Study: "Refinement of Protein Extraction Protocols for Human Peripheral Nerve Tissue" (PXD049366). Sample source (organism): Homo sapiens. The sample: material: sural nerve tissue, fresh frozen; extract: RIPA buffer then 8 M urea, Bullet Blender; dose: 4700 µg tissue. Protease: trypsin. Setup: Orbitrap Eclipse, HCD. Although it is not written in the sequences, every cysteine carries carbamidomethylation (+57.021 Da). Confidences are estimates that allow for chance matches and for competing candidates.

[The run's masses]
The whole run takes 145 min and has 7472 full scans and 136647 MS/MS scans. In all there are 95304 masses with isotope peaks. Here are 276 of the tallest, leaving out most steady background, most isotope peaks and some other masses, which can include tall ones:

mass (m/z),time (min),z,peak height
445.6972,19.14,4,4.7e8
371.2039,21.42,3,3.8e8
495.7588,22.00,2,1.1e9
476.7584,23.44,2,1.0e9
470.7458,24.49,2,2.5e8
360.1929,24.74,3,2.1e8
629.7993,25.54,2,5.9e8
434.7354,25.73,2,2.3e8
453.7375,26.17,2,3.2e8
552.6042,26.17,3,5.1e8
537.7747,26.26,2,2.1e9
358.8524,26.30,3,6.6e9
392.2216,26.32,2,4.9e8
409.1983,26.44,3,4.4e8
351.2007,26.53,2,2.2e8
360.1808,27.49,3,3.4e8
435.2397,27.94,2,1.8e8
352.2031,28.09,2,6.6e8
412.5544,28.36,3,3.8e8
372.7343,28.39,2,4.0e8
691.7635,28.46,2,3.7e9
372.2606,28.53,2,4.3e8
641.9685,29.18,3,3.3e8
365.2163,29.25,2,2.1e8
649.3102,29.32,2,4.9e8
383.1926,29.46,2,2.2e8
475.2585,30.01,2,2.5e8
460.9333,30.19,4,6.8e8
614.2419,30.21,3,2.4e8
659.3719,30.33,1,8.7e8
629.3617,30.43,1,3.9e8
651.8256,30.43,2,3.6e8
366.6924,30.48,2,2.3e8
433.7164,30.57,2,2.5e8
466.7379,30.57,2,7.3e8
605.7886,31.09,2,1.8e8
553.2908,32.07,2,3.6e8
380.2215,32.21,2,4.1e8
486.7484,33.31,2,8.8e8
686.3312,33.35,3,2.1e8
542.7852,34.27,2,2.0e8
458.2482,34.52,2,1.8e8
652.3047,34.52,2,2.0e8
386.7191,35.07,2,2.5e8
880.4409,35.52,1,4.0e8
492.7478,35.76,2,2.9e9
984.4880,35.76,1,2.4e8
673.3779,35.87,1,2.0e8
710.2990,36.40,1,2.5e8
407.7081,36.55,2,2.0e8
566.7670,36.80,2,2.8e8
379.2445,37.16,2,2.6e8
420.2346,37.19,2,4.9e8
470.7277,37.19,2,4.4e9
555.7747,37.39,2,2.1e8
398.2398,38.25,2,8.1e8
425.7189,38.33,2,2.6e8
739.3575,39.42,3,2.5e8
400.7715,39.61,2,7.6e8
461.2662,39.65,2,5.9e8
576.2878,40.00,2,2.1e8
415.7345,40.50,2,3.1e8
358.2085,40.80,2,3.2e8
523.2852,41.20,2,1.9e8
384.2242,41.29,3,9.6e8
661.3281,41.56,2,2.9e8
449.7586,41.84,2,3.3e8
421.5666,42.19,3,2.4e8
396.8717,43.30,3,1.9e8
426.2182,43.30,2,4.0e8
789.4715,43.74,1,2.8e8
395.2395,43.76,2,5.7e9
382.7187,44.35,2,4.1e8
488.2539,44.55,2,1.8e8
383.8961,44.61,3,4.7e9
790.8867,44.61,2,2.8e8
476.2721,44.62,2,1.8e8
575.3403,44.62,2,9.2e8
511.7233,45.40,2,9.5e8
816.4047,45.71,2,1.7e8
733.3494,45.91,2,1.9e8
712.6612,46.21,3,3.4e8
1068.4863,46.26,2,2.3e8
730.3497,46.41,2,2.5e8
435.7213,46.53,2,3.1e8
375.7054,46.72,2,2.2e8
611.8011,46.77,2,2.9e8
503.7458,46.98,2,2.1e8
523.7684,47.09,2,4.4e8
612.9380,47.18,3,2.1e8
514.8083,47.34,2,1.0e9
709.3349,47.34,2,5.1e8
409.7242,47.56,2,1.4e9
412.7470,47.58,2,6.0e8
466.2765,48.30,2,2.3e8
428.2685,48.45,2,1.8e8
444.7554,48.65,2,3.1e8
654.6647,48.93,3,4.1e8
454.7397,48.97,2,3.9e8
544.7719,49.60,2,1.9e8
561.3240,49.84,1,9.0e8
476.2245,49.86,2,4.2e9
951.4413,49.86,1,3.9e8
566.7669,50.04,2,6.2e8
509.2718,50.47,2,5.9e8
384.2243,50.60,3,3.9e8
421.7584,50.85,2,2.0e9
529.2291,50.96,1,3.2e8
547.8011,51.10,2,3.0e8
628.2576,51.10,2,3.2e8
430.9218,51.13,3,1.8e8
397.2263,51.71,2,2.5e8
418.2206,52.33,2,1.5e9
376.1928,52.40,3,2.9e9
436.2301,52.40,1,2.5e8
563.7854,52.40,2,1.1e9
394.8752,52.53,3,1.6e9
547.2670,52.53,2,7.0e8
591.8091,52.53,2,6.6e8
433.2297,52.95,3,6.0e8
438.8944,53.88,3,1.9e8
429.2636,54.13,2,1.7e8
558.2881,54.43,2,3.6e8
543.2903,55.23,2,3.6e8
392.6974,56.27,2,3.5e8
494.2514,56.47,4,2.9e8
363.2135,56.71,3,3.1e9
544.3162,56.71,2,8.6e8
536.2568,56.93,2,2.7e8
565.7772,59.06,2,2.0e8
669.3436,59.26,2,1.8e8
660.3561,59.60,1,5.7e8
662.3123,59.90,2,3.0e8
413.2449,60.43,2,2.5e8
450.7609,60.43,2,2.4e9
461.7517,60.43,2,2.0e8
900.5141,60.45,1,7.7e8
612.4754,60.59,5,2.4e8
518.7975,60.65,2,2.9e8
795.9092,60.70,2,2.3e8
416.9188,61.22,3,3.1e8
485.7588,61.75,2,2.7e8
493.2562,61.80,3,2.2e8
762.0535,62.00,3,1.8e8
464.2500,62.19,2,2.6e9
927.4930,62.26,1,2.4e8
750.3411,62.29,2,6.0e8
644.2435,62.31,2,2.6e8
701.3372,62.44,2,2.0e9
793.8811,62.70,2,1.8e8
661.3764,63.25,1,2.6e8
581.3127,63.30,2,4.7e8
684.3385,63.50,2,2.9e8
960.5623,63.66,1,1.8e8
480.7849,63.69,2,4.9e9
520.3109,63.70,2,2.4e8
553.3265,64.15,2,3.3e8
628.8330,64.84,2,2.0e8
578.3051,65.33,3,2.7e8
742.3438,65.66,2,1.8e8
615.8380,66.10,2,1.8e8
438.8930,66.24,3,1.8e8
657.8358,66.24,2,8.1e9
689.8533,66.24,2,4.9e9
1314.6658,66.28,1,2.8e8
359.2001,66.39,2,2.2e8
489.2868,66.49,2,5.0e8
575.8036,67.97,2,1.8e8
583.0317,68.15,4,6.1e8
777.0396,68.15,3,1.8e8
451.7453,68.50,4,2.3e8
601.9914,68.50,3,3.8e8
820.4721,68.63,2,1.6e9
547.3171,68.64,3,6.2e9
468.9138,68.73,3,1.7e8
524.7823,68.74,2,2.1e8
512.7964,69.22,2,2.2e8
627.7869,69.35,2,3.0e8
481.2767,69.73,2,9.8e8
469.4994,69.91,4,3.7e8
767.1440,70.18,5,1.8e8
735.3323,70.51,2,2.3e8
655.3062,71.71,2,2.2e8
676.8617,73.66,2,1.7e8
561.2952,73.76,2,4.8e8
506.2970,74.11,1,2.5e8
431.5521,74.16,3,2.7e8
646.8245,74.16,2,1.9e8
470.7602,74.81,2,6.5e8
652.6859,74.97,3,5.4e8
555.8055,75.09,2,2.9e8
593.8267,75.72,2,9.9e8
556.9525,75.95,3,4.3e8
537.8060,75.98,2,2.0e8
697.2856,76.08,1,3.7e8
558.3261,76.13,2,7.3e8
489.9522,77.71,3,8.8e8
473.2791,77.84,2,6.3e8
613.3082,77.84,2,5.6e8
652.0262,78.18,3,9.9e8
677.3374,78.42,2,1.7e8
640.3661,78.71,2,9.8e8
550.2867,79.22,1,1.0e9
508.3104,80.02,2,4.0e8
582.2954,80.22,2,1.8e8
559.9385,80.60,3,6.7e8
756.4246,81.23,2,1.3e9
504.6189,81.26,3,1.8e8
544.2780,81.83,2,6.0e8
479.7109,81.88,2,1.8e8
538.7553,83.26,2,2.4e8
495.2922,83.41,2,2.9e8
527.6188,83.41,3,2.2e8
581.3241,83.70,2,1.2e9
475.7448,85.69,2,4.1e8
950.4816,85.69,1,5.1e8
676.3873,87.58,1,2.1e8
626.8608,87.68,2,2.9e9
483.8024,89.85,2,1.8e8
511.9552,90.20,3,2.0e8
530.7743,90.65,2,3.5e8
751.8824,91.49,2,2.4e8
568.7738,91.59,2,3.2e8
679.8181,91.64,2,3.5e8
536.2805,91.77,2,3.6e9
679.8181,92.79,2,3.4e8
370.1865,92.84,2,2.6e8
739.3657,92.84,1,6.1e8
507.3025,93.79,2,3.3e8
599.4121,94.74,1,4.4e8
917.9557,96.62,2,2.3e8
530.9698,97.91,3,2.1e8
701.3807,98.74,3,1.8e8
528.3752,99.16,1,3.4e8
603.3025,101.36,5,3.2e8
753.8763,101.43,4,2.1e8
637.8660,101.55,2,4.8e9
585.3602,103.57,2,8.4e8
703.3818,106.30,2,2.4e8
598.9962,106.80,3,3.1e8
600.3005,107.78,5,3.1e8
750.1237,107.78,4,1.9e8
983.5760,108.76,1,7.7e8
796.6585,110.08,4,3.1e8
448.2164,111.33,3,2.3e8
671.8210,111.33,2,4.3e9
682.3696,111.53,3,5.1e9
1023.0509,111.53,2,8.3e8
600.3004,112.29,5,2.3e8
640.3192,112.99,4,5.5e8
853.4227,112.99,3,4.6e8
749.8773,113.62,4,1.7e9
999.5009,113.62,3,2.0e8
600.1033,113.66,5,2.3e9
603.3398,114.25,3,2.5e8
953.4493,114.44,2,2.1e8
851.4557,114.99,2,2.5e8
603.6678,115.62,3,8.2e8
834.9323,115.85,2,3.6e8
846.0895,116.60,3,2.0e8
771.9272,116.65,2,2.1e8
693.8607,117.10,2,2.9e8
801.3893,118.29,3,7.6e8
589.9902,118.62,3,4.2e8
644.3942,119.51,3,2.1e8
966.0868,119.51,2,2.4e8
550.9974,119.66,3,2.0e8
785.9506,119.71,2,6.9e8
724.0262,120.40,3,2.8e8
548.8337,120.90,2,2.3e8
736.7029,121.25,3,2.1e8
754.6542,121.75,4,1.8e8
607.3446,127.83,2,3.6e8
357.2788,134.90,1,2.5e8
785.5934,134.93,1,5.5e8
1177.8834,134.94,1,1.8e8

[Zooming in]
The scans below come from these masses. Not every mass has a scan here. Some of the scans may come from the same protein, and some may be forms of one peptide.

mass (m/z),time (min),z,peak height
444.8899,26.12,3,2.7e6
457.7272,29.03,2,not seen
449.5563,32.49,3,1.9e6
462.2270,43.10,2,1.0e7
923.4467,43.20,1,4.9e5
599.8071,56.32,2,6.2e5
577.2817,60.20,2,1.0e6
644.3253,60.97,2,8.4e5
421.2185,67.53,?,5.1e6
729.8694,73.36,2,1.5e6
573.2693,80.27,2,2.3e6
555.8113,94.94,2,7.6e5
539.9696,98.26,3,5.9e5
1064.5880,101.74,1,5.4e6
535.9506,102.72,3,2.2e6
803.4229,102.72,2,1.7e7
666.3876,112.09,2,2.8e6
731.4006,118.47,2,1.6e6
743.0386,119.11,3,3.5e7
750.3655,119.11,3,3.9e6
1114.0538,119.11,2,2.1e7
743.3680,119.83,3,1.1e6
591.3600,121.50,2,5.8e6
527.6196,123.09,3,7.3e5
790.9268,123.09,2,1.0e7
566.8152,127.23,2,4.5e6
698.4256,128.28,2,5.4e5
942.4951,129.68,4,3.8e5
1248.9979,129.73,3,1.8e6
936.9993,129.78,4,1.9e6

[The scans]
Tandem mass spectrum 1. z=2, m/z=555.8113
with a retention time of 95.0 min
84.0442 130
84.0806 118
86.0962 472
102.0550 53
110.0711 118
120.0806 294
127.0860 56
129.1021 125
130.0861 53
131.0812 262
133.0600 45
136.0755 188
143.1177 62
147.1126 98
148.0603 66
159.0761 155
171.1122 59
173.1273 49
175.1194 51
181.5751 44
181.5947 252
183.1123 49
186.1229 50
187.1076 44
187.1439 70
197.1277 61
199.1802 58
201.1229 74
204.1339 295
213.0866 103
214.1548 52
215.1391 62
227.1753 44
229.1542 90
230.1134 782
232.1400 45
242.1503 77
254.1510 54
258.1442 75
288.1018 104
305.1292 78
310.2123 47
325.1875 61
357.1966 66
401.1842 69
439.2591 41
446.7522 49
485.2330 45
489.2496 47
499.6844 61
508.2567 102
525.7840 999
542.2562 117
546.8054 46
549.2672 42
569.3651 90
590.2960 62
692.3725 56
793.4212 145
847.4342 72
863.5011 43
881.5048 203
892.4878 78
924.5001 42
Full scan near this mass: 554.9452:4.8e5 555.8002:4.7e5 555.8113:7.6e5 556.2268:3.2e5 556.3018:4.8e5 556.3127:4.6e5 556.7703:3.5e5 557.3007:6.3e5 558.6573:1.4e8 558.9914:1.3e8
Rank 1: QLTLLGGPTPN - 98%
Protein: Collagen alpha-3(VI) chain (COL6A3, P12111)
Annotated peaks:
  84.04 imm(Q-NH3)
  86.10 imm(L/I)
  133.06 y1
  213.09 y2-NH3
  214.15 a2
  230.11 y2
  242.15 b2
  325.19 b3-H2O
  439.26 b4-NH3
  485.23 y5
  542.26 y6
  546.81 parent-H2O++
  569.37 b5
  863.50 b9-H2O
  881.50 b9

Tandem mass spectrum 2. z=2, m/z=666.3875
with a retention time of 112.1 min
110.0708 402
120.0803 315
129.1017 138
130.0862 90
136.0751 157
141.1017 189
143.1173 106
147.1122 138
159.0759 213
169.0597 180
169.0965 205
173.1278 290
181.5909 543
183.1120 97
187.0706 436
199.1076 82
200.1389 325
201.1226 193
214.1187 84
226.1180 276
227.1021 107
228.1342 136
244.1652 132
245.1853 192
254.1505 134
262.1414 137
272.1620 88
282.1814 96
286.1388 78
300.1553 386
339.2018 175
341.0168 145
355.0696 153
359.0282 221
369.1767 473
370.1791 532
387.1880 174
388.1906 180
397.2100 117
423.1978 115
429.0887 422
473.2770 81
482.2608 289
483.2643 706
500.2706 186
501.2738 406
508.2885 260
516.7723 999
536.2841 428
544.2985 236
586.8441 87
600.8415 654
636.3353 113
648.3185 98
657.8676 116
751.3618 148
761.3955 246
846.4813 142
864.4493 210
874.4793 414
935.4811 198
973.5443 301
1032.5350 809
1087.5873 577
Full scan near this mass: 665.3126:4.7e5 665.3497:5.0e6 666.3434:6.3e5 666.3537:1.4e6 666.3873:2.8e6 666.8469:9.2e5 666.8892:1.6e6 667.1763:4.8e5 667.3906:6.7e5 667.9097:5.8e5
Rank 1: IGDLHPQIVNLL - 99%
Protein: Collagen alpha-3(VI) chain (COL6A3, P12111)
Annotated peaks:
  110.07 imm(H)
  143.12 a2
  245.19 y2
  286.14 b3
  339.20 int PQI
  423.20 int GDLH
  508.29 a5
  536.28 b5
  544.30 b10++
  600.84 b11++
  657.87 parent-NH3++
  761.40 b7
  846.48 a8
  874.48 b8
  973.54 b9
  1087.59 b10

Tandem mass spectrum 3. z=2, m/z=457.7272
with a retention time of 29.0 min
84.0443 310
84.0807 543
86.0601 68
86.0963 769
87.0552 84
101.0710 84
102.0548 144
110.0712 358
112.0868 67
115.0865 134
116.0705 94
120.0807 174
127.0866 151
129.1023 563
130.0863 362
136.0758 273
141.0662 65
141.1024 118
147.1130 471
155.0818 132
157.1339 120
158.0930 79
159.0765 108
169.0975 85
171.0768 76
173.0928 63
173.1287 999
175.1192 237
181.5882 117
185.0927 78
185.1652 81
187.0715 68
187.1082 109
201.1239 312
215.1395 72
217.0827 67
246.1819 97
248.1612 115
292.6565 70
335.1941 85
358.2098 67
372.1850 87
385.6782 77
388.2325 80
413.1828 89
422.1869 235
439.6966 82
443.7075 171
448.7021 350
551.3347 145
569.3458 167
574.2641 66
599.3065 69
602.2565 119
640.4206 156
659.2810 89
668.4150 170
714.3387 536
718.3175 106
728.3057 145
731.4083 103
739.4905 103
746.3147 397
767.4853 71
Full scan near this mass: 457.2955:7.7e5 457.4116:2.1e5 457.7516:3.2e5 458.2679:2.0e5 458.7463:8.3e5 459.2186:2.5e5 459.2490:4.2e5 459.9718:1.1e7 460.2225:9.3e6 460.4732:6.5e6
Rank 1: SLDTYSTK - 98%
Protein: Collagen alpha-3(VI) chain (COL6A3, P12111)
Annotated peaks:
  84.08 imm(K-NH3)
  86.10 imm(L/I)
  129.10 y1-H2O
  130.09 y1-NH3
  136.08 imm(Y)
  147.11 y1
  173.13 a2
  201.12 b2
  248.16 y2
  335.19 y3
  599.31 y5
  714.34 y6

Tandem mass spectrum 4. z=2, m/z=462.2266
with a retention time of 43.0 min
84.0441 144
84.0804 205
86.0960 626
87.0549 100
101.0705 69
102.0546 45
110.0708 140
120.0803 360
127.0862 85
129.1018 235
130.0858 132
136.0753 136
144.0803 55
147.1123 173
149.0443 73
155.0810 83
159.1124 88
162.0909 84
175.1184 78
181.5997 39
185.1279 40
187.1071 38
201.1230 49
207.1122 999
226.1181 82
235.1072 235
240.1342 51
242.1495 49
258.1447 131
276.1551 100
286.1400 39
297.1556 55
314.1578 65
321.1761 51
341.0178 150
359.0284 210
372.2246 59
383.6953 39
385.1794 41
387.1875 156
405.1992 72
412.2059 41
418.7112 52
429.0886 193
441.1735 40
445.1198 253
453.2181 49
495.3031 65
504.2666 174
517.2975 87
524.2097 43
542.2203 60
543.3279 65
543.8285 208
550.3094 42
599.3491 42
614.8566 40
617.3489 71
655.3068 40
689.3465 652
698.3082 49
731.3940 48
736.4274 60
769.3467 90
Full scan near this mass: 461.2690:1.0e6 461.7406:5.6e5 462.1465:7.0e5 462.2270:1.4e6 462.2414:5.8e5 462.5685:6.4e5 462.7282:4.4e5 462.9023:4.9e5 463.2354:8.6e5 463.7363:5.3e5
Rank 1: SFGDLQEK - 98%
Protein: Collagen alpha-3(VI) chain (COL6A3, P12111)
Annotated peaks:
  84.04 imm(E-H2O)
  84.08 imm(K-NH3)
  86.10 imm(L/I)
  101.07 imm(Q)
  102.05 imm(E)
  120.08 imm(F)
  129.10 y1-H2O
  130.09 y1-NH3
  147.11 y1
  207.11 a2
  235.11 b2
  242.15 int LQ
  258.14 y2-H2O
  276.16 y2
  286.14 int GDL
  387.19 y3-NH3
  418.71 y7++
  453.22 parent-H2O++
  517.30 y4
  689.35 y6
Likely also present: SSHETLNIVEEK, charge 3, m/z 462.57; its peaks: y3 405.20, b4 441.17, y4 504.27, b5 542.22, y5 617.35, b6 655.31, y6 731.39, b7 769.35

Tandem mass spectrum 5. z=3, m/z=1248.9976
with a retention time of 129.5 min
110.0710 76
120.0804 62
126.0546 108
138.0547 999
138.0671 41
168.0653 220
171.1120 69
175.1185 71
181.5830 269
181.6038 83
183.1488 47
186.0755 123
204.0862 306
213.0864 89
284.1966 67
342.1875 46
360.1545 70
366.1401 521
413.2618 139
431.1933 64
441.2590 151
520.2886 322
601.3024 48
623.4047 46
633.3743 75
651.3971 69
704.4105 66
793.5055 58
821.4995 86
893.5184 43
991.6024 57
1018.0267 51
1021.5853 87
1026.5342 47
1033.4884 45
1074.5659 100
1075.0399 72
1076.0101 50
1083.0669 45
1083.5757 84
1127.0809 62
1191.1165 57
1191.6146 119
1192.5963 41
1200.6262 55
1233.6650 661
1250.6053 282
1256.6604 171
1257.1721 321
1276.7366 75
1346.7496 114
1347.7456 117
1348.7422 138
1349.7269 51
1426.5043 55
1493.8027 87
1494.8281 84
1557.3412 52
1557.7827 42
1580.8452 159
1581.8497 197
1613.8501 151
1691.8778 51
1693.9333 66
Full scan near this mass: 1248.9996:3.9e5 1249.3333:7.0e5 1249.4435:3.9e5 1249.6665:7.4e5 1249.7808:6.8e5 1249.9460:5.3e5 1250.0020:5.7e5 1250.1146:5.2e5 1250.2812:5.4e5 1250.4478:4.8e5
Rank 1: RGGAVPIGIGIGNADITEMQTISFIPDFAVAIPTFR - 90%
Protein: Collagen alpha-3(VI) chain (COL6A3, P12111)
Annotated peaks:
  120.08 imm(F)
  175.12 y1
  284.20 int IGI
  342.19 b4
  360.15 int PDF
  413.26 a5
  431.19 int PDFA
  441.26 b5
  520.29 y4
  601.30 int PDFAVA
  633.37 y5
  651.40 b7
  704.41 y6
  793.51 a9
  821.50 b9
  991.60 b11
  1018.03 b21-NH3++
  1021.59 y9
  1026.53 b21++
  1074.57 b22-NH3++
  1083.07 b22++
  1083.58 b22++ iso1
  1191.12 b24-H2O++
  1191.61 b24-NH3++
  1233.67 y11
  1256.66 b25++
  1257.17 b25++ iso1
  1346.75 y12
  1347.75 y12 iso1
  1348.74 b15
  1493.80 y13
  1580.85 y14
  1581.85 y14 iso1
  1691.88 b18
  1693.93 y15

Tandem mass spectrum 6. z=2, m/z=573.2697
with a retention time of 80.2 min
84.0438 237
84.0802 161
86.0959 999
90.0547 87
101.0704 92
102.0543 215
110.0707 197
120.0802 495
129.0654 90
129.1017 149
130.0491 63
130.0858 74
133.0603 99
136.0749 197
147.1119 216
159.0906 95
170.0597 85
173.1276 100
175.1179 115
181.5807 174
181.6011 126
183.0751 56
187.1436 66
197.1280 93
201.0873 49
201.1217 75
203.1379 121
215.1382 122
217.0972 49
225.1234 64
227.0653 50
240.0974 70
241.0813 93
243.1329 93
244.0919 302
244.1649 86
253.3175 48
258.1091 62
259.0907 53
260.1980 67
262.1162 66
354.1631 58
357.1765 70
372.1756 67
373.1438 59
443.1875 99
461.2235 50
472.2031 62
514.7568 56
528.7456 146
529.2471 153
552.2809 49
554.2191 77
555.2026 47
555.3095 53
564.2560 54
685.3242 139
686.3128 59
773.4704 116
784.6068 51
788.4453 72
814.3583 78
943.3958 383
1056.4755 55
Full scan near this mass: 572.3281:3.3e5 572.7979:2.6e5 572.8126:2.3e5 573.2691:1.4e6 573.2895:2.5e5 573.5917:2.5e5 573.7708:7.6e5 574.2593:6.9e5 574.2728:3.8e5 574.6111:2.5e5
Rank 1: GADQAELEEIA - 99%
Protein: Collagen alpha-3(VI) chain (COL6A3, P12111)
Annotated peaks:
  84.04 imm(E-H2O)
  86.10 imm(L/I)
  90.05 y1
  101.07 a2
  102.05 imm(E)
  129.07 b2
  203.14 y2
  244.09 b3
  354.16 int ELE-H2O
  372.18 int ELE
  443.19 b5
  461.22 y4
  554.22 b6-H2O
  555.20 b6-NH3
  564.26 parent-H2O++
  814.36 b8
  943.40 b9
  1056.48 b10

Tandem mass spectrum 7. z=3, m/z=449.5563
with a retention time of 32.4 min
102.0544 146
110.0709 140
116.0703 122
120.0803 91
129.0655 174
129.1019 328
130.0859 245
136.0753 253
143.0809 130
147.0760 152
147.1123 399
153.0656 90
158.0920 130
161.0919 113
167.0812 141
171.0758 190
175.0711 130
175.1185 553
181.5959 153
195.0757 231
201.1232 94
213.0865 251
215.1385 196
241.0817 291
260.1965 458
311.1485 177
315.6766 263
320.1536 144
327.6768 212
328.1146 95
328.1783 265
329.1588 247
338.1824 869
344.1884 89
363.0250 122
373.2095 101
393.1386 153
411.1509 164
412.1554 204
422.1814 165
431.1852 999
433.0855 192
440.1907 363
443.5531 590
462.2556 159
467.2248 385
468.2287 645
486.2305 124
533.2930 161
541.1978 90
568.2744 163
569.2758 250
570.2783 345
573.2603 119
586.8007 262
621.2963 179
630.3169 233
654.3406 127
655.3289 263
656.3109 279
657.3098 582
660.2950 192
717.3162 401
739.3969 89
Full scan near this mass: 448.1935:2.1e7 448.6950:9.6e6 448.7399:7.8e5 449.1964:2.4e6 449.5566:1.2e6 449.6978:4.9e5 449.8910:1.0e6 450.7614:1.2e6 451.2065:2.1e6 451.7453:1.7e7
Rank 1: SSDRVDGPASN[Deamidated]LK - 98%
Protein: Collagen alpha-3(VI) chain (COL6A3, P12111)
Annotated peaks:
  129.10 y1-H2O
  130.09 y1-NH3
  147.08 a2
  147.11 y1
  175.07 b2
  260.20 y2
  315.68 y6++
  344.19 y7++
  443.55 parent-H2O+++
  462.26 y4
  486.23 int DRVD
  533.29 y5
  586.80 y11++
  630.32 y12++
  660.30 b6
  717.32 b7

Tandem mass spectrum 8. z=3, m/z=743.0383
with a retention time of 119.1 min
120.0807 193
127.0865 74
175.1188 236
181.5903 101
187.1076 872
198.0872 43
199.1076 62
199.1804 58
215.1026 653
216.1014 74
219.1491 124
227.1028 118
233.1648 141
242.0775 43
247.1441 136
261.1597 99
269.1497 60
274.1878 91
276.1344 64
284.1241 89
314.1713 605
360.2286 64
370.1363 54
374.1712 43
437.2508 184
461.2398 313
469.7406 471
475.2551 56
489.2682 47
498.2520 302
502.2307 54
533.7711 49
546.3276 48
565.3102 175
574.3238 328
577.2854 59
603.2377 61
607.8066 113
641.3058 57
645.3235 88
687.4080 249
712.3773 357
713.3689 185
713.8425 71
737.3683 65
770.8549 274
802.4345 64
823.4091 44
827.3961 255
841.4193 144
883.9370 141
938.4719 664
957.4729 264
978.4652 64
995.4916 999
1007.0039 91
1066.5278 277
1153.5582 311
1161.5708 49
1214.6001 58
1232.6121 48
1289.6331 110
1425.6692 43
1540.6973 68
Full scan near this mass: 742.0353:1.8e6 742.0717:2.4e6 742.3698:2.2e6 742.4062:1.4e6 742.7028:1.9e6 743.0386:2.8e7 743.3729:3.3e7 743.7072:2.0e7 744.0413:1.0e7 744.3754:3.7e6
Rank 1: DVVFLIDGSQSAGPEFQYVR - 99%
Protein: Collagen alpha-3(VI) chain (COL6A3, P12111)
Annotated peaks:
  120.08 imm(F)
  175.12 y1
  187.11 a2
  199.11 int PE-CO
  215.10 b2
  219.15 int VF-CO
  227.10 int PE
  233.16 int FL-CO
  247.14 int VF
  261.16 int FL
  274.19 y2
  276.13 int FQ
  284.12 int GPE
  314.17 b3
  360.23 int VFL
  374.17 int PEF
  437.25 y3
  461.24 b4
  469.74 y7++
  489.27 int FLID
  498.25 y8++
  502.23 int PEFQ
  533.77 y9++
  546.33 a5
  565.31 y4
  574.32 b5
  577.29 y10++
  687.41 b6
  712.38 y5
  737.37 parent-NH3+++
  770.85 y14++
  802.43 b7
  823.41 y6-H2O
  827.40 y15++
  841.42 y6
  883.94 y16++
  938.47 y7
  957.47 y17++
  978.47 y8-NH3
  995.49 y8
  1007.00 y18++
  1066.53 y9
  1153.56 y10
  1161.57 b11
  1214.60 b12-H2O
  1232.61 b12
  1289.63 b13
  1425.67 y13
  1540.70 y14

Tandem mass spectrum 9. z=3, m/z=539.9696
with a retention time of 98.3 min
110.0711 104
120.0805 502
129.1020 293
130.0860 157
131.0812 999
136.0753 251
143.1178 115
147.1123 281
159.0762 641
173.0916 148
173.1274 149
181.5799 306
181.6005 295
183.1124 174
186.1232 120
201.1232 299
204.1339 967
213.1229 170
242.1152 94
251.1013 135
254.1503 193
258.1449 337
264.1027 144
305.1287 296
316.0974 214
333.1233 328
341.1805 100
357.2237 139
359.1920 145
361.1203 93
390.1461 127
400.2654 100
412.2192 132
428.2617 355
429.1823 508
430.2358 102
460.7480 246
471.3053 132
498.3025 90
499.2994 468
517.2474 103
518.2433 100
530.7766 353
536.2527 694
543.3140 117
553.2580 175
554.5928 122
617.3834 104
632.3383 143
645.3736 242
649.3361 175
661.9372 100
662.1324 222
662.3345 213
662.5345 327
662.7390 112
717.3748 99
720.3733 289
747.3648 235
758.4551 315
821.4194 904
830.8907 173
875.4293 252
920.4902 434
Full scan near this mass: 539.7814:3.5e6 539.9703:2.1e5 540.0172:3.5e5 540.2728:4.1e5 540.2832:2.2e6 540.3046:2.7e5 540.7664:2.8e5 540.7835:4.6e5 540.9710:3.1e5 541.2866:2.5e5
Rank 1: RDIIFLLDGSANVGK - 99%
Protein: Collagen alpha-3(VI) chain (COL6A3, P12111)
Annotated peaks:
  120.08 imm(F)
  129.10 y1-H2O
  130.09 y1-NH3
  147.11 y1
  186.12 y2-H2O
  204.13 y2
  357.22 a3
  498.30 b4
  632.34 y7
  645.37 b5
  747.36 y8
  758.46 b6

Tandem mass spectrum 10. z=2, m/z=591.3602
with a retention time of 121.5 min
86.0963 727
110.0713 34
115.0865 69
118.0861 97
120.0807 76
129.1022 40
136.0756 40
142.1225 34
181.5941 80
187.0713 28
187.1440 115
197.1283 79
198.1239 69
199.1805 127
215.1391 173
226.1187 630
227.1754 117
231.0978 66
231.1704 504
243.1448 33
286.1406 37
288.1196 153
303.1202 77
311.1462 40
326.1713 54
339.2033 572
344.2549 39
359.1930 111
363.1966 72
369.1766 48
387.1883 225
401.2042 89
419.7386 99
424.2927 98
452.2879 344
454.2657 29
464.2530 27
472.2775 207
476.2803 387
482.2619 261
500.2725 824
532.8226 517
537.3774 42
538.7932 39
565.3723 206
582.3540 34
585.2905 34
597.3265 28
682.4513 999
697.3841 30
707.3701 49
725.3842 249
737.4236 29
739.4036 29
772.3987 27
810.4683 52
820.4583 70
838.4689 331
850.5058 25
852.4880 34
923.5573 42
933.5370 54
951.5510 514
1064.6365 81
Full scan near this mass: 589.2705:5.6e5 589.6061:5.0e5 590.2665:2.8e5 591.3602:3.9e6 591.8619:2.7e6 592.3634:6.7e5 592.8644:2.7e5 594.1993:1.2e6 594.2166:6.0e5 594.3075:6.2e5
Rank 1: ITEGVPQLLIV - 99%
Protein: Collagen alpha-3(VI) chain (COL6A3, P12111)
Annotated peaks:
  86.10 imm(L/I)
  118.09 y1
  187.07 int EG
  187.14 a2
  197.13 b2-H2O
  198.12 int PQ-CO
  199.18 int LL-CO
  215.14 b2
  226.12 int PQ
  227.18 int LL
  231.10 int TE
  231.17 y2
  286.14 int EGV
  288.12 int TEG
  326.17 b3-H2O
  339.20 int PQL
  344.25 y3
  387.19 int TEGV
  401.20 b4
  452.29 int PQLL
  472.28 a5
  482.26 b5-H2O
  500.27 b5
  565.37 int PQLLI
  582.35 parent-H2O++
  597.33 b6
  682.45 y6
  697.38 a7
  707.37 b7-H2O
  725.38 b7
  810.47 a8
  820.46 b8-H2O
  838.47 b8
  923.56 a9
  933.54 b9-H2O
  951.55 b9
  1064.64 b10

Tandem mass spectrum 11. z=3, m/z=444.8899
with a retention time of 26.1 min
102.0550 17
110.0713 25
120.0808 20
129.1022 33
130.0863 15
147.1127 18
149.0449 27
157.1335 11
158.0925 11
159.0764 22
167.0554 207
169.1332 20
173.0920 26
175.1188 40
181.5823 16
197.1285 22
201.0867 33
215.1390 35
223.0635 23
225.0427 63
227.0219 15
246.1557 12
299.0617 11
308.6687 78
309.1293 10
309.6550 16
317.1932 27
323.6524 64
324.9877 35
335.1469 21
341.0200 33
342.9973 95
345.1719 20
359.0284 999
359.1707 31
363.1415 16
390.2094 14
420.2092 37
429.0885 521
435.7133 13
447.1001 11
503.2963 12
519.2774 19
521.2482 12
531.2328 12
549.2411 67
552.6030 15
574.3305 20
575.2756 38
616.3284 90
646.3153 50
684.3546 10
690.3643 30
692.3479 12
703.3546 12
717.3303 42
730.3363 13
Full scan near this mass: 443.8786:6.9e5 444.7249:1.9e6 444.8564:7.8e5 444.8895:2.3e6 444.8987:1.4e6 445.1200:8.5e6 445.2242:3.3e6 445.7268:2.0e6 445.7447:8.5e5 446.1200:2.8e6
Rank 1: SVHN[Ammonia-loss]GAPAPVSGEK - 35%; else none of these - 65%
Protein: Collagen alpha-3(VI) chain (COL6A3, P12111), if the peptide is right
Annotated peaks:
  102.06 imm(E)
  110.07 imm(H)
  129.10 y1-H2O
  130.09 y1-NH3
  147.11 y1
  308.67 y6++
  323.65 b7++
  359.17 b8++
  420.21 y4
  519.28 y5
  521.25 a6
  531.23 b6-H2O
  549.24 b6
  616.33 y6
  717.33 b8

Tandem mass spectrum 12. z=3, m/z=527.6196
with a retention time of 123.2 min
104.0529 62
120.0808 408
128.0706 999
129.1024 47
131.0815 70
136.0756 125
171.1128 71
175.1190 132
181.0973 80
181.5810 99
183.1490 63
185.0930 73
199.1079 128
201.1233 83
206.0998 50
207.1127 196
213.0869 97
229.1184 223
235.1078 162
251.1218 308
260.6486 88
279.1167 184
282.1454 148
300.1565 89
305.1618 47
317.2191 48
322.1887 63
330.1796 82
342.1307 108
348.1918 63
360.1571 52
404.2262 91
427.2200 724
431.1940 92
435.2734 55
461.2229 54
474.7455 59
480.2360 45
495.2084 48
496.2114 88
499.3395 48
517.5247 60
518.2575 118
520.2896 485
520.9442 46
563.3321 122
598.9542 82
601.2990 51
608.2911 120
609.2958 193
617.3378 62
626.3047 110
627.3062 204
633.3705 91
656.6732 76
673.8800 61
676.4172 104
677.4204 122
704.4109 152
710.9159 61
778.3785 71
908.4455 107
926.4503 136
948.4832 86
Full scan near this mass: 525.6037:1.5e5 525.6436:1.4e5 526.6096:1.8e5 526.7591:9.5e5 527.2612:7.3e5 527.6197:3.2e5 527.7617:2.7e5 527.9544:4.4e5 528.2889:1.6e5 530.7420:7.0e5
Compared with scan 5, the neutral mass is about 2164.13 Da lighter. Recurring here: that scan's y1, y4, y5 and y6.
Rank 1: SFIPDFAVAIPTFR - 99%
Protein: Collagen alpha-3(VI) chain (COL6A3, P12111)
Annotated peaks:
  120.08 imm(F)
  175.12 y1
  207.11 a2
  235.11 b2
  260.65 y4++
  305.16 y2-NH3
  322.19 y2
  330.18 b3-H2O
  348.19 b3
  360.16 int PDF
  431.19 int PDFA
  520.29 y4
  601.30 int PDFAVA
  617.34 y11++
  633.37 y5
  673.88 y12++
  704.41 y6
  778.38 b7
  948.48 b9

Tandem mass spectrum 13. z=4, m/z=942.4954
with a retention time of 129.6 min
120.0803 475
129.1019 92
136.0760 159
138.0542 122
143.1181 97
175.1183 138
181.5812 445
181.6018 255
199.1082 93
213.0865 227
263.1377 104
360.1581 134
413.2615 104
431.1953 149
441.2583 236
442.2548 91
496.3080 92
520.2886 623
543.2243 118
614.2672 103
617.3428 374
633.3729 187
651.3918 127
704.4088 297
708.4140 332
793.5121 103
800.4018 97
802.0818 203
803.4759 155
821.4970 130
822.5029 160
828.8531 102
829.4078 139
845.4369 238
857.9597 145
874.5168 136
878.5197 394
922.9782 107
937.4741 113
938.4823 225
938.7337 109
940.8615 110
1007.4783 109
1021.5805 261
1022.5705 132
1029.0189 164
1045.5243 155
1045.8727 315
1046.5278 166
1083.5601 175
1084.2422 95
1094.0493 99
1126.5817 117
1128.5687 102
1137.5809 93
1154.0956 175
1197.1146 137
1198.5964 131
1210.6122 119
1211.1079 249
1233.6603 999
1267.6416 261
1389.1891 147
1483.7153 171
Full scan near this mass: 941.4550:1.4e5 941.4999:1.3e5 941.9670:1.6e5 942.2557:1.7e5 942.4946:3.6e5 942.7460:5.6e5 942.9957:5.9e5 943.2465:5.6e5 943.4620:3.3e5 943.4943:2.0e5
Compared with scan 5, the neutral mass is about 21.98 Da heavier. Recurring here: scan 5's b7, b9, y1, y4, y5, y6, y9 and y11. Shifted by that mass, divided by the ion's charge: scan 5's b22++ to 1094.05, b25++ to 1267.64.
Rank 1: RGGAVPIGIGIGNADITEMQTISFIPDFAVAIPTFR and a sodium ion in place of a proton (+21.982 Da), position not fixed by the fragments - 90%
Protein: Collagen alpha-3(VI) chain (COL6A3, P12111)
Annotated peaks:
  120.08 imm(F)
  175.12 y1
  199.11 int PT
  213.09 int PD
  413.26 a5
  431.20 int PDFA
  441.26 b5
  496.31 b11++
  520.29 y4
  617.34 y11++
  633.37 y5
  651.39 b7
  704.41 y6
  708.41 b8
  803.48 y7
  821.50 b9
  874.52 y8
  878.52 b10
  922.98 b19++
  1021.58 y9
  1029.02 b21-NH3++
  1083.56 y19-NH3++
  1094.05 b22++
  1128.57 b23-H2O++
  1137.58 b23++
  1211.11 b24++
  1233.66 y11
  1267.64 b25++

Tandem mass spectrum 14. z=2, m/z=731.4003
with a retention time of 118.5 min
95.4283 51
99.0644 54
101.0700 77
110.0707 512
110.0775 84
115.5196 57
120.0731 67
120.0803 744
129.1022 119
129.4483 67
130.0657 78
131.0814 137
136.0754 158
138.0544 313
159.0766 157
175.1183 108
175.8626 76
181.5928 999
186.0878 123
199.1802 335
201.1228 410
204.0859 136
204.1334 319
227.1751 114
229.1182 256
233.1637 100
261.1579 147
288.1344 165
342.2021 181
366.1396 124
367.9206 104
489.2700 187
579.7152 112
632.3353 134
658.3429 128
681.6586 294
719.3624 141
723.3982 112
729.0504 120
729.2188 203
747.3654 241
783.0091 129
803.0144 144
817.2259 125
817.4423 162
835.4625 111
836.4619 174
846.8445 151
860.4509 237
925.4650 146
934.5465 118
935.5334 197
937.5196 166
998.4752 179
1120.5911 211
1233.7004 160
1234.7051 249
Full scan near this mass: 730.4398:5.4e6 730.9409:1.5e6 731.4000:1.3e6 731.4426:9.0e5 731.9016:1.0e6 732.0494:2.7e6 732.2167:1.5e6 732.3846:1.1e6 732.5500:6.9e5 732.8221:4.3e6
Relative to scan 9, the neutral mass is about 156.10 Da lighter. Shared peaks include scan 9's y2, y7 and y8. Moved by the same mass: that scan's b4 to 342.20 (b3 here), b5 to 489.27 (b4 here).
Rank 1: DIIFLLDGSANVGK - 99%
Protein: Collagen alpha-3(VI) chain (COL6A3, P12111)
Annotated peaks:
  120.08 imm(F)
  129.10 y1-H2O
  201.12 a2
  204.13 y2
  229.12 b2
  342.20 b3
  489.27 b4
  632.34 y7
  747.37 y8
  860.45 y9
  1120.59 y11
  1233.70 y12

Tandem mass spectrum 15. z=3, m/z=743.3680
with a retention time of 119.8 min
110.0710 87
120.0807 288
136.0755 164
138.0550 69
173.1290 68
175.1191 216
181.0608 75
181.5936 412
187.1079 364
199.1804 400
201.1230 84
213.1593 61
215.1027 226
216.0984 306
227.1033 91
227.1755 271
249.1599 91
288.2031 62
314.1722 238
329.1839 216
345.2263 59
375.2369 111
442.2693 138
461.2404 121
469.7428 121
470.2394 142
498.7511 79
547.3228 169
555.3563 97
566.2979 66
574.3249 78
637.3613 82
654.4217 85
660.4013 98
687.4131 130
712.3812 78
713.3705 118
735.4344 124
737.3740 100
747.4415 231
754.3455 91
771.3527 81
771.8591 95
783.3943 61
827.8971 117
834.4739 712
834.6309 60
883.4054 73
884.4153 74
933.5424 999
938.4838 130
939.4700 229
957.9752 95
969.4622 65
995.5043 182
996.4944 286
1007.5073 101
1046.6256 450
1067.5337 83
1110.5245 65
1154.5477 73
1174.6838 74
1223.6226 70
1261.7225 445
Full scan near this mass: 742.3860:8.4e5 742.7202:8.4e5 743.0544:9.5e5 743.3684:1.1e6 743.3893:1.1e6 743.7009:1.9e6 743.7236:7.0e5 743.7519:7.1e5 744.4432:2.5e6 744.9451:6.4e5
Compared with scan 8, this peptide measures about 0.99 Da heavier. Shared peaks include scan 8's b2, b3, b4, b5, b6 and y1. Moved by the same mass, divided by the ion's charge: that scan's y4 to 566.30, y5 to 713.37, y7 to 939.47, y7++ to 470.24, y8 to 996.49.
Rank 1: DVVFLIDGSQSAGPEFQ[Deamidated]YVR - 95%
Protein: Collagen alpha-3(VI) chain (COL6A3, P12111)
Annotated peaks:
  120.08 imm(F)
  136.08 imm(Y)
  175.12 y1
  187.11 a2
  215.10 b2
  216.10 int SAG
  314.17 b3
  461.24 b4
  470.24 y7++
  498.75 y8++
  566.30 y4
  574.32 b5
  687.41 b6
  713.37 y5
  737.37 parent-H2O+++
  771.35 y14++
  771.86 y14++ iso1
  827.90 y15++
  884.42 y16++
  939.47 y7
  957.98 y17++
  996.49 y8
  1007.51 y18++
  1067.53 y9
  1154.55 y10

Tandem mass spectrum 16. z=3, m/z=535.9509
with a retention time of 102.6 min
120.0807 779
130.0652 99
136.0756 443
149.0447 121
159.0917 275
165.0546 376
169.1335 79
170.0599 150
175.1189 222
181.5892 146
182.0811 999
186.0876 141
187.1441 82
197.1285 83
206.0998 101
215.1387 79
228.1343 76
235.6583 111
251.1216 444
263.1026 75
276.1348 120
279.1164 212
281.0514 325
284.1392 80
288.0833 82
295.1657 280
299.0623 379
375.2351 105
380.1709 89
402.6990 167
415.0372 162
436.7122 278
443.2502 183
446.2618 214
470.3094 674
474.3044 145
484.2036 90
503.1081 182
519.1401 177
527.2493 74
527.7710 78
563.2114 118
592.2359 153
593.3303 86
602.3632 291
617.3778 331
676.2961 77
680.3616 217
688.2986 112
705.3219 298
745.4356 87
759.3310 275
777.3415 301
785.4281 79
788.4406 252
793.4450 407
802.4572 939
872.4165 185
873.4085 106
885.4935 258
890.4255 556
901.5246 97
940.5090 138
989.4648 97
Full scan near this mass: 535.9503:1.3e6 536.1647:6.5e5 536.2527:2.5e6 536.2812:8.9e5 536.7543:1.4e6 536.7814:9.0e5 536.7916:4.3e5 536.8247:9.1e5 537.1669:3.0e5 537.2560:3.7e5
Rank 1: FDGSANLVGQFPVVR - 99%
Protein: Collagen alpha-3(VI) chain (COL6A3, P12111)
Annotated peaks:
  120.08 imm(F)
  175.12 y1
  235.66 y4++
  263.10 b2
  470.31 y4
  592.24 b6
  617.38 y5
  688.30 b7-NH3
  705.32 b7
  745.44 y6
  785.43 y7-NH3
  802.46 y7
  901.52 y8
  989.46 b10

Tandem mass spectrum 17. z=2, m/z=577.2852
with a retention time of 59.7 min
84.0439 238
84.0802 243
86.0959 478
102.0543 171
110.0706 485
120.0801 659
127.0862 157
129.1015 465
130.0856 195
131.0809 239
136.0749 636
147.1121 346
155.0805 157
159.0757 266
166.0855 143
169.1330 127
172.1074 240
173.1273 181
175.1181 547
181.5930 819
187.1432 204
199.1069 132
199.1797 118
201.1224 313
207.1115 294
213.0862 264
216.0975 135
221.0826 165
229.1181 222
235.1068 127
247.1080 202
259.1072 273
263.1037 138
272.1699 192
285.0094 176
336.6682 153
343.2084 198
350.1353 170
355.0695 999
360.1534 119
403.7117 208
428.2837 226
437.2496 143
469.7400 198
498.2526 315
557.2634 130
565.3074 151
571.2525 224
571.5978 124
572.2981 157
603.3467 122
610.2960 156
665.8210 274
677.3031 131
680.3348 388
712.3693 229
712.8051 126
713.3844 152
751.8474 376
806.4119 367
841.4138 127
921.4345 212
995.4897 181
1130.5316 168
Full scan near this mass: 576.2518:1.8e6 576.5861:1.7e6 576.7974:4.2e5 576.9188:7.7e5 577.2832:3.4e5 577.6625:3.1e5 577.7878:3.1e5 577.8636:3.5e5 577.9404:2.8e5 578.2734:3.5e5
Against scan 8, this peptide measures about 1073.54 Da lighter. Shared peaks include that scan's y1, y3, y4, y5, y6, y7++, y8 and y8++. Shifted by that mass: scan 8's b12 to 159.08 (b2 here), b13 to 216.10 (b3 here).
Rank 1: SAGPEFQYVR - 99%
Protein: Collagen alpha-3(VI) chain (COL6A3, P12111)
Annotated peaks:
  84.04 imm(E-H2O)
  102.05 imm(E)
  120.08 imm(F)
  131.08 a2
  136.07 imm(Y)
  159.08 b2
  175.12 y1
  216.10 b3
  437.25 y3
  469.74 y7++
  498.25 y8++
  565.31 y4
  571.25 b6-H2O
  712.37 y5
  841.41 y6
  921.43 y7-NH3
  995.49 y8

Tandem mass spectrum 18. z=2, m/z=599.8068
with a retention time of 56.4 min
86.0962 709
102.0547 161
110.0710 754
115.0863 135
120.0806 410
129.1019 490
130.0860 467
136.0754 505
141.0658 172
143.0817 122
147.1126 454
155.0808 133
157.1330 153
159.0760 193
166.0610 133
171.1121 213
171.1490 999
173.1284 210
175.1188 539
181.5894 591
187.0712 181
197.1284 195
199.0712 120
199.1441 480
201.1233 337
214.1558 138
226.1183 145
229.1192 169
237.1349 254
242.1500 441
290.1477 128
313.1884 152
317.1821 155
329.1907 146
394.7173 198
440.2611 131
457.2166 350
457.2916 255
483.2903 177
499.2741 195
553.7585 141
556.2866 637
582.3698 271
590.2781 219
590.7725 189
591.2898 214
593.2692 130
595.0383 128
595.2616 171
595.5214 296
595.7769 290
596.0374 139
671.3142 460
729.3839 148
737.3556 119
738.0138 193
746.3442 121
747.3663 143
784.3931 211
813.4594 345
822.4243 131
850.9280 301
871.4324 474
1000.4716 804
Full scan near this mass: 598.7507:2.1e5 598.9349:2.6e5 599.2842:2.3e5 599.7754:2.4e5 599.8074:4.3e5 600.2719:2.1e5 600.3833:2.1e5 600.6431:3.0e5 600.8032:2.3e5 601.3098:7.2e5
Rank 1: VVESLDVGQD[Dehydrated]R - 75%; else none of these - 25%
Protein: Collagen alpha-3(VI) chain (COL6A3, P12111), if the peptide is right
Annotated peaks:
  86.10 imm(L/I)
  102.05 imm(E)
  171.15 a2
  175.12 y1
  199.14 b2
  457.22 y4
  556.29 y5
  591.29 parent-NH3++
  671.31 y6
  784.39 y7
  871.43 y8
  1000.47 y9

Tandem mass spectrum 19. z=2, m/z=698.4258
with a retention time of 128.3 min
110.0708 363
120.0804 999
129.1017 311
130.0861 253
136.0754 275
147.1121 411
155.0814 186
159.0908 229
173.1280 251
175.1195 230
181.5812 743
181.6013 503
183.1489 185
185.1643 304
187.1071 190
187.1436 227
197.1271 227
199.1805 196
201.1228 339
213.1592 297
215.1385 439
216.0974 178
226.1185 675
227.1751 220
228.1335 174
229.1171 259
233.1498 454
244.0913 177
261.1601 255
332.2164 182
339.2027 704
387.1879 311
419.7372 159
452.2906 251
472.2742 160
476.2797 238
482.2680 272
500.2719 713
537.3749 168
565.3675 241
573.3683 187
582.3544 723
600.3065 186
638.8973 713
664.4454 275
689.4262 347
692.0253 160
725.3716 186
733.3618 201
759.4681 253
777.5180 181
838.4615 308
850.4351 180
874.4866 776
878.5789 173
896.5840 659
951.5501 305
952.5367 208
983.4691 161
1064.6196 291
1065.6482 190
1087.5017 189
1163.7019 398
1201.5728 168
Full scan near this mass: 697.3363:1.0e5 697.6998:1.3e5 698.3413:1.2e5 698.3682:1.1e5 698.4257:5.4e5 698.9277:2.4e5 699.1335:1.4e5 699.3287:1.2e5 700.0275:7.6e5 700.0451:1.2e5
Relative to scan 10, the neutral mass is about 214.13 Da heavier. Shared peaks include scan 10's b2, b5, b7, b8, b9 and b10. Moved by the same mass: that scan's y1 to 332.22 (y3 here), y6 to 896.58 (y8 here).
Rank 1: ITEGVPQLLIVLT - 99%
Protein: Collagen alpha-3(VI) chain (COL6A3, P12111)
Annotated peaks:
  187.14 a2
  197.13 b2-H2O
  215.14 b2
  233.15 y2
  332.22 y3
  339.20 int PQL
  387.19 int TEGV
  472.27 a5
  482.27 b5-H2O
  500.27 b5
  565.37 int PQLLI
  689.43 parent-H2O++
  725.37 b7
  838.46 b8
  878.58 y8-H2O
  896.58 y8
  951.55 b9
  1064.62 b10
  1163.70 b11

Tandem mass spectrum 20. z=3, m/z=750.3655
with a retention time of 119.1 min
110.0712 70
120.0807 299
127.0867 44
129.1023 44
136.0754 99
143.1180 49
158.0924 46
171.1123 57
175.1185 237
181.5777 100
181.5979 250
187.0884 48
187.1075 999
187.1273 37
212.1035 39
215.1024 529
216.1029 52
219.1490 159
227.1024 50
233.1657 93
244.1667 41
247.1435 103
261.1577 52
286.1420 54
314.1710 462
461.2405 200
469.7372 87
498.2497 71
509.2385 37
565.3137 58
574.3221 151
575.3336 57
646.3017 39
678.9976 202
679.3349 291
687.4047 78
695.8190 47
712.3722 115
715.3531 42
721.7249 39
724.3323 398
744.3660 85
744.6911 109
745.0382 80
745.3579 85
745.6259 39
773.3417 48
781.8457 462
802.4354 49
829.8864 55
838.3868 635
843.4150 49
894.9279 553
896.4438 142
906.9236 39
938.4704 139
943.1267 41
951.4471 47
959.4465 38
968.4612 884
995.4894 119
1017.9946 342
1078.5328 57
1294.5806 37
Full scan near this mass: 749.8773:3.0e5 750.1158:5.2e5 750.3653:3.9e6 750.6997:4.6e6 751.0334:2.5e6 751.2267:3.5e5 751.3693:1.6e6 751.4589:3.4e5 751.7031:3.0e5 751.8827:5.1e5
Rank 1: no reliable match

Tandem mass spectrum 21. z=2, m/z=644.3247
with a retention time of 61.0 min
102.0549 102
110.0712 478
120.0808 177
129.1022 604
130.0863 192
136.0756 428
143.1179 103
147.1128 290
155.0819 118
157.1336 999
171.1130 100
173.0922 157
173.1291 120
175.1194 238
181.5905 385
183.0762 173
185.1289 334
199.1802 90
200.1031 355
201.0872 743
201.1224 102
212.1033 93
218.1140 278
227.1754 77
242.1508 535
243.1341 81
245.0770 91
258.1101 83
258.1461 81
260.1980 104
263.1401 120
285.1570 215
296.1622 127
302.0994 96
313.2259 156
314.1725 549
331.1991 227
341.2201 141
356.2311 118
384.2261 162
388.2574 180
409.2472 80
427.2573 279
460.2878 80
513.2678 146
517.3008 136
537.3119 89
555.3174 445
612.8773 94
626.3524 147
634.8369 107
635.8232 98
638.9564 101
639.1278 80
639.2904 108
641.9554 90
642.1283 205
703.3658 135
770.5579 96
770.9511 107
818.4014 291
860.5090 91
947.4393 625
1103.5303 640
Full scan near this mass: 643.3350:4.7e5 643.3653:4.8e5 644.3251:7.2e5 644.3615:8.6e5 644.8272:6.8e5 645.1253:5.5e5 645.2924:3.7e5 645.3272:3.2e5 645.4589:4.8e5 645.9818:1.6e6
Rank 1: AIGVEDADEGALK - 99%
Protein: Collagen alpha-3(VI) chain (COL6A3, P12111)
Annotated peaks:
  102.05 imm(E)
  129.10 y1-H2O
  130.09 y1-NH3
  147.11 y1
  157.13 a2
  185.13 b2
  242.15 b3
  258.11 int EGA
  260.20 y2
  302.10 int DAD
  313.23 y3-H2O
  341.22 b4
  388.26 y4
  517.30 y5
  703.37 y7
  818.40 y8
  947.44 y9
  1103.53 y11

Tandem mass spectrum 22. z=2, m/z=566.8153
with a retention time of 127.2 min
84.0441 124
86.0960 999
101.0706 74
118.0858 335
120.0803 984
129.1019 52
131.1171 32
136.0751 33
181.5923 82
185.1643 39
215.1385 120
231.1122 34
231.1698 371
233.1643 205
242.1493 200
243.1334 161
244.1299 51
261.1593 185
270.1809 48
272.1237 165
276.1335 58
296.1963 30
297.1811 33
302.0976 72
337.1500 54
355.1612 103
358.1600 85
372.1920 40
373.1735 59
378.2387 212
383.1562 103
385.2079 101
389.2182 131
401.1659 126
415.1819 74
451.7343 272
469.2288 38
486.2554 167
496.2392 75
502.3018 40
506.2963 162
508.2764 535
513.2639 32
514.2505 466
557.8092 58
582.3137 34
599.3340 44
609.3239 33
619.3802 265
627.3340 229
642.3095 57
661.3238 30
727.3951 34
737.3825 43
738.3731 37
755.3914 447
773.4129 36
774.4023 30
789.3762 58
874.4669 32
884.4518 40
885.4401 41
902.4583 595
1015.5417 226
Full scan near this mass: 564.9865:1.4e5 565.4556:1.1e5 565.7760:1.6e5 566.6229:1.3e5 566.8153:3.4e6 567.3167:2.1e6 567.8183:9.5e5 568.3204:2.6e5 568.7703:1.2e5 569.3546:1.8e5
Rank 1: IEDGVLQFLV - 99%
Protein: Collagen alpha-3(VI) chain (COL6A3, P12111)
Annotated peaks:
  84.04 imm(E-H2O)
  86.10 imm(L/I)
  101.07 imm(Q)
  118.09 y1
  120.08 imm(F)
  215.14 a2
  231.17 y2
  233.16 int FL-CO
  242.15 int LQ
  243.13 b2
  261.16 int FL
  270.18 int GVL
  272.12 int DGV
  276.13 int QF
  302.10 int EDG
  358.16 b3
  378.24 y3
  385.21 int DGVL
  389.22 int LQF
  401.17 int EDGV
  415.18 b4
  486.26 a5
  496.24 b5-H2O
  502.30 int LQFL
  506.30 y4
  514.25 b5
  557.81 parent-H2O++
  609.32 b6-H2O
  619.38 y5
  627.33 b6
  727.40 a7
  737.38 b7-H2O
  755.39 b7
  874.47 a8
  884.45 b8-H2O
  885.44 b8-NH3
  902.46 b8
  1015.54 b9

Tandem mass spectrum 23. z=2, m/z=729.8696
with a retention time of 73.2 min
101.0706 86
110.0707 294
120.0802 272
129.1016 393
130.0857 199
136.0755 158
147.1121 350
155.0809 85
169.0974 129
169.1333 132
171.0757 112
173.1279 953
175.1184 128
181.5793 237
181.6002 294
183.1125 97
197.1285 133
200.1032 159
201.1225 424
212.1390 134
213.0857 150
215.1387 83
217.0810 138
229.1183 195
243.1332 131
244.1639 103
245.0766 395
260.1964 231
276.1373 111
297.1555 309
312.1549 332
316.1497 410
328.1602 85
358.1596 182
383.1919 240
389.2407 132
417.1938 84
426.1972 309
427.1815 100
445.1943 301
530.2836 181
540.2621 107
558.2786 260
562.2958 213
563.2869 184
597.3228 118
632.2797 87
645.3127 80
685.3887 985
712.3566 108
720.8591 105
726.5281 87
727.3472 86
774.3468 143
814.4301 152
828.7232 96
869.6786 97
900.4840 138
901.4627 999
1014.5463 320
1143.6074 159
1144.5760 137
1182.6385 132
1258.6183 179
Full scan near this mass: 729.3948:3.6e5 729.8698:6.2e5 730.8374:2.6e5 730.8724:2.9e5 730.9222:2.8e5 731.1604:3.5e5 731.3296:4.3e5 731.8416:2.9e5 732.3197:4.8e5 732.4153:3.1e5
Rank 1: SLDEISQ[Deamidated]PAQELK - 99%
Protein: Collagen alpha-3(VI) chain (COL6A3, P12111)
Annotated peaks:
  101.07 imm(Q)
  129.10 y1-H2O
  130.09 y1-NH3
  147.11 y1
  169.10 int PA
  173.13 a2
  183.11 b2-H2O
  200.10 int AQ
  201.12 b2
  215.14 int EI-CO
  217.08 int SQ[Deamidated]
  229.12 int LD
  243.13 int EI
  245.08 int DE
  260.20 y2
  297.16 int PAQ
  316.15 b3
  358.16 int LDE
  389.24 y3
  426.20 int Q[Deamidated]PAQ
  427.18 b4-H2O
  445.19 b4
  530.28 a5
  540.26 b5-H2O
  558.28 b5
  563.29 y10-H2O++
  645.31 b6
  685.39 y6
  720.86 parent-H2O++
  774.35 b7
  814.43 y7
  901.46 y8
  1014.55 y9
  1143.61 y10
  1258.62 y11

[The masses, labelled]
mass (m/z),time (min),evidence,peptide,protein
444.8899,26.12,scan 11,SVHN[Ammonia-loss]GAPAPVSGEK (only a guess),"COL6A3, if the peptide is right"
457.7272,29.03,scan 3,SLDTYSTK,COL6A3
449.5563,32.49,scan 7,SSDRVDGPASN[Deamidated]LK,COL6A3
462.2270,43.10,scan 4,SFGDLQEK,COL6A3
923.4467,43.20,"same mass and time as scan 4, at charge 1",SFGDLQEK,COL6A3
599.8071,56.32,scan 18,VVESLDVGQD[Dehydrated]R (uncertain),"COL6A3, if the peptide is right"
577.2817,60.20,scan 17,SAGPEFQYVR,COL6A3
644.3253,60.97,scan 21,AIGVEDADEGALK,COL6A3
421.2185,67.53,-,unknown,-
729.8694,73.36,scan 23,SLDEISQ[Deamidated]PAQELK,COL6A3
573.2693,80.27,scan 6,GADQAELEEIA,COL6A3
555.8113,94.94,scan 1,QLTLLGGPTPN,COL6A3
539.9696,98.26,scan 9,RDIIFLLDGSANVGK,COL6A3
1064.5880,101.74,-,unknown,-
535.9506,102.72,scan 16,FDGSANLVGQFPVVR,COL6A3
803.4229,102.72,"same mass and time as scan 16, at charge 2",FDGSANLVGQFPVVR,COL6A3
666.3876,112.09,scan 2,IGDLHPQIVNLL,COL6A3
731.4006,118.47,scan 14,DIIFLLDGSANVGK,COL6A3
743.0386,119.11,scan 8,DVVFLIDGSQSAGPEFQYVR,COL6A3
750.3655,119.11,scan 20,unknown,-
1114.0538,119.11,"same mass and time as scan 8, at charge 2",DVVFLIDGSQSAGPEFQYVR,COL6A3
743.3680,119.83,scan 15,DVVFLIDGSQSAGPEFQ[Deamidated]YVR,COL6A3
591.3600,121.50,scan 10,ITEGVPQLLIV,COL6A3
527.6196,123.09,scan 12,SFIPDFAVAIPTFR,COL6A3
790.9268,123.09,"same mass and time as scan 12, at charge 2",SFIPDFAVAIPTFR,COL6A3
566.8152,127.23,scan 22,IEDGVLQFLV,COL6A3
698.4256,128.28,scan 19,ITEGVPQLLIVLT,COL6A3
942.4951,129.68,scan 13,"RGGAVPIGIGIGNADITEMQTISFIPDFAVAIPTFR plus a sodium ion in place of a proton (+21.982 Da), site not determined",COL6A3
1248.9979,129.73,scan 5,RGGAVPIGIGIGNADITEMQTISFIPDFAVAIPTFR,COL6A3
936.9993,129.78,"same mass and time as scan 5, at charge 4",RGGAVPIGIGIGNADITEMQTISFIPDFAVAIPTFR,COL6A3

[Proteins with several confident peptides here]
- Scans 1, 2, 3, 4, 5, 6, 7, 8, 9, 10, 12, 13, 14, 15, 16, 17, 19, 21, 22 and 23: 18 peptides of Collagen alpha-3(VI) chain (COL6A3, P12111). These scans cover residues 174-186, 295-302, 407-414, 561-573, 586-596, 638-652, 842-856, 936-945, 952-964, 1002-1013, 1097-1107, 1128-1140, 1157-1192 and 1233-1252 of its 3177 residues. Scans 11 and 18 may belong here too.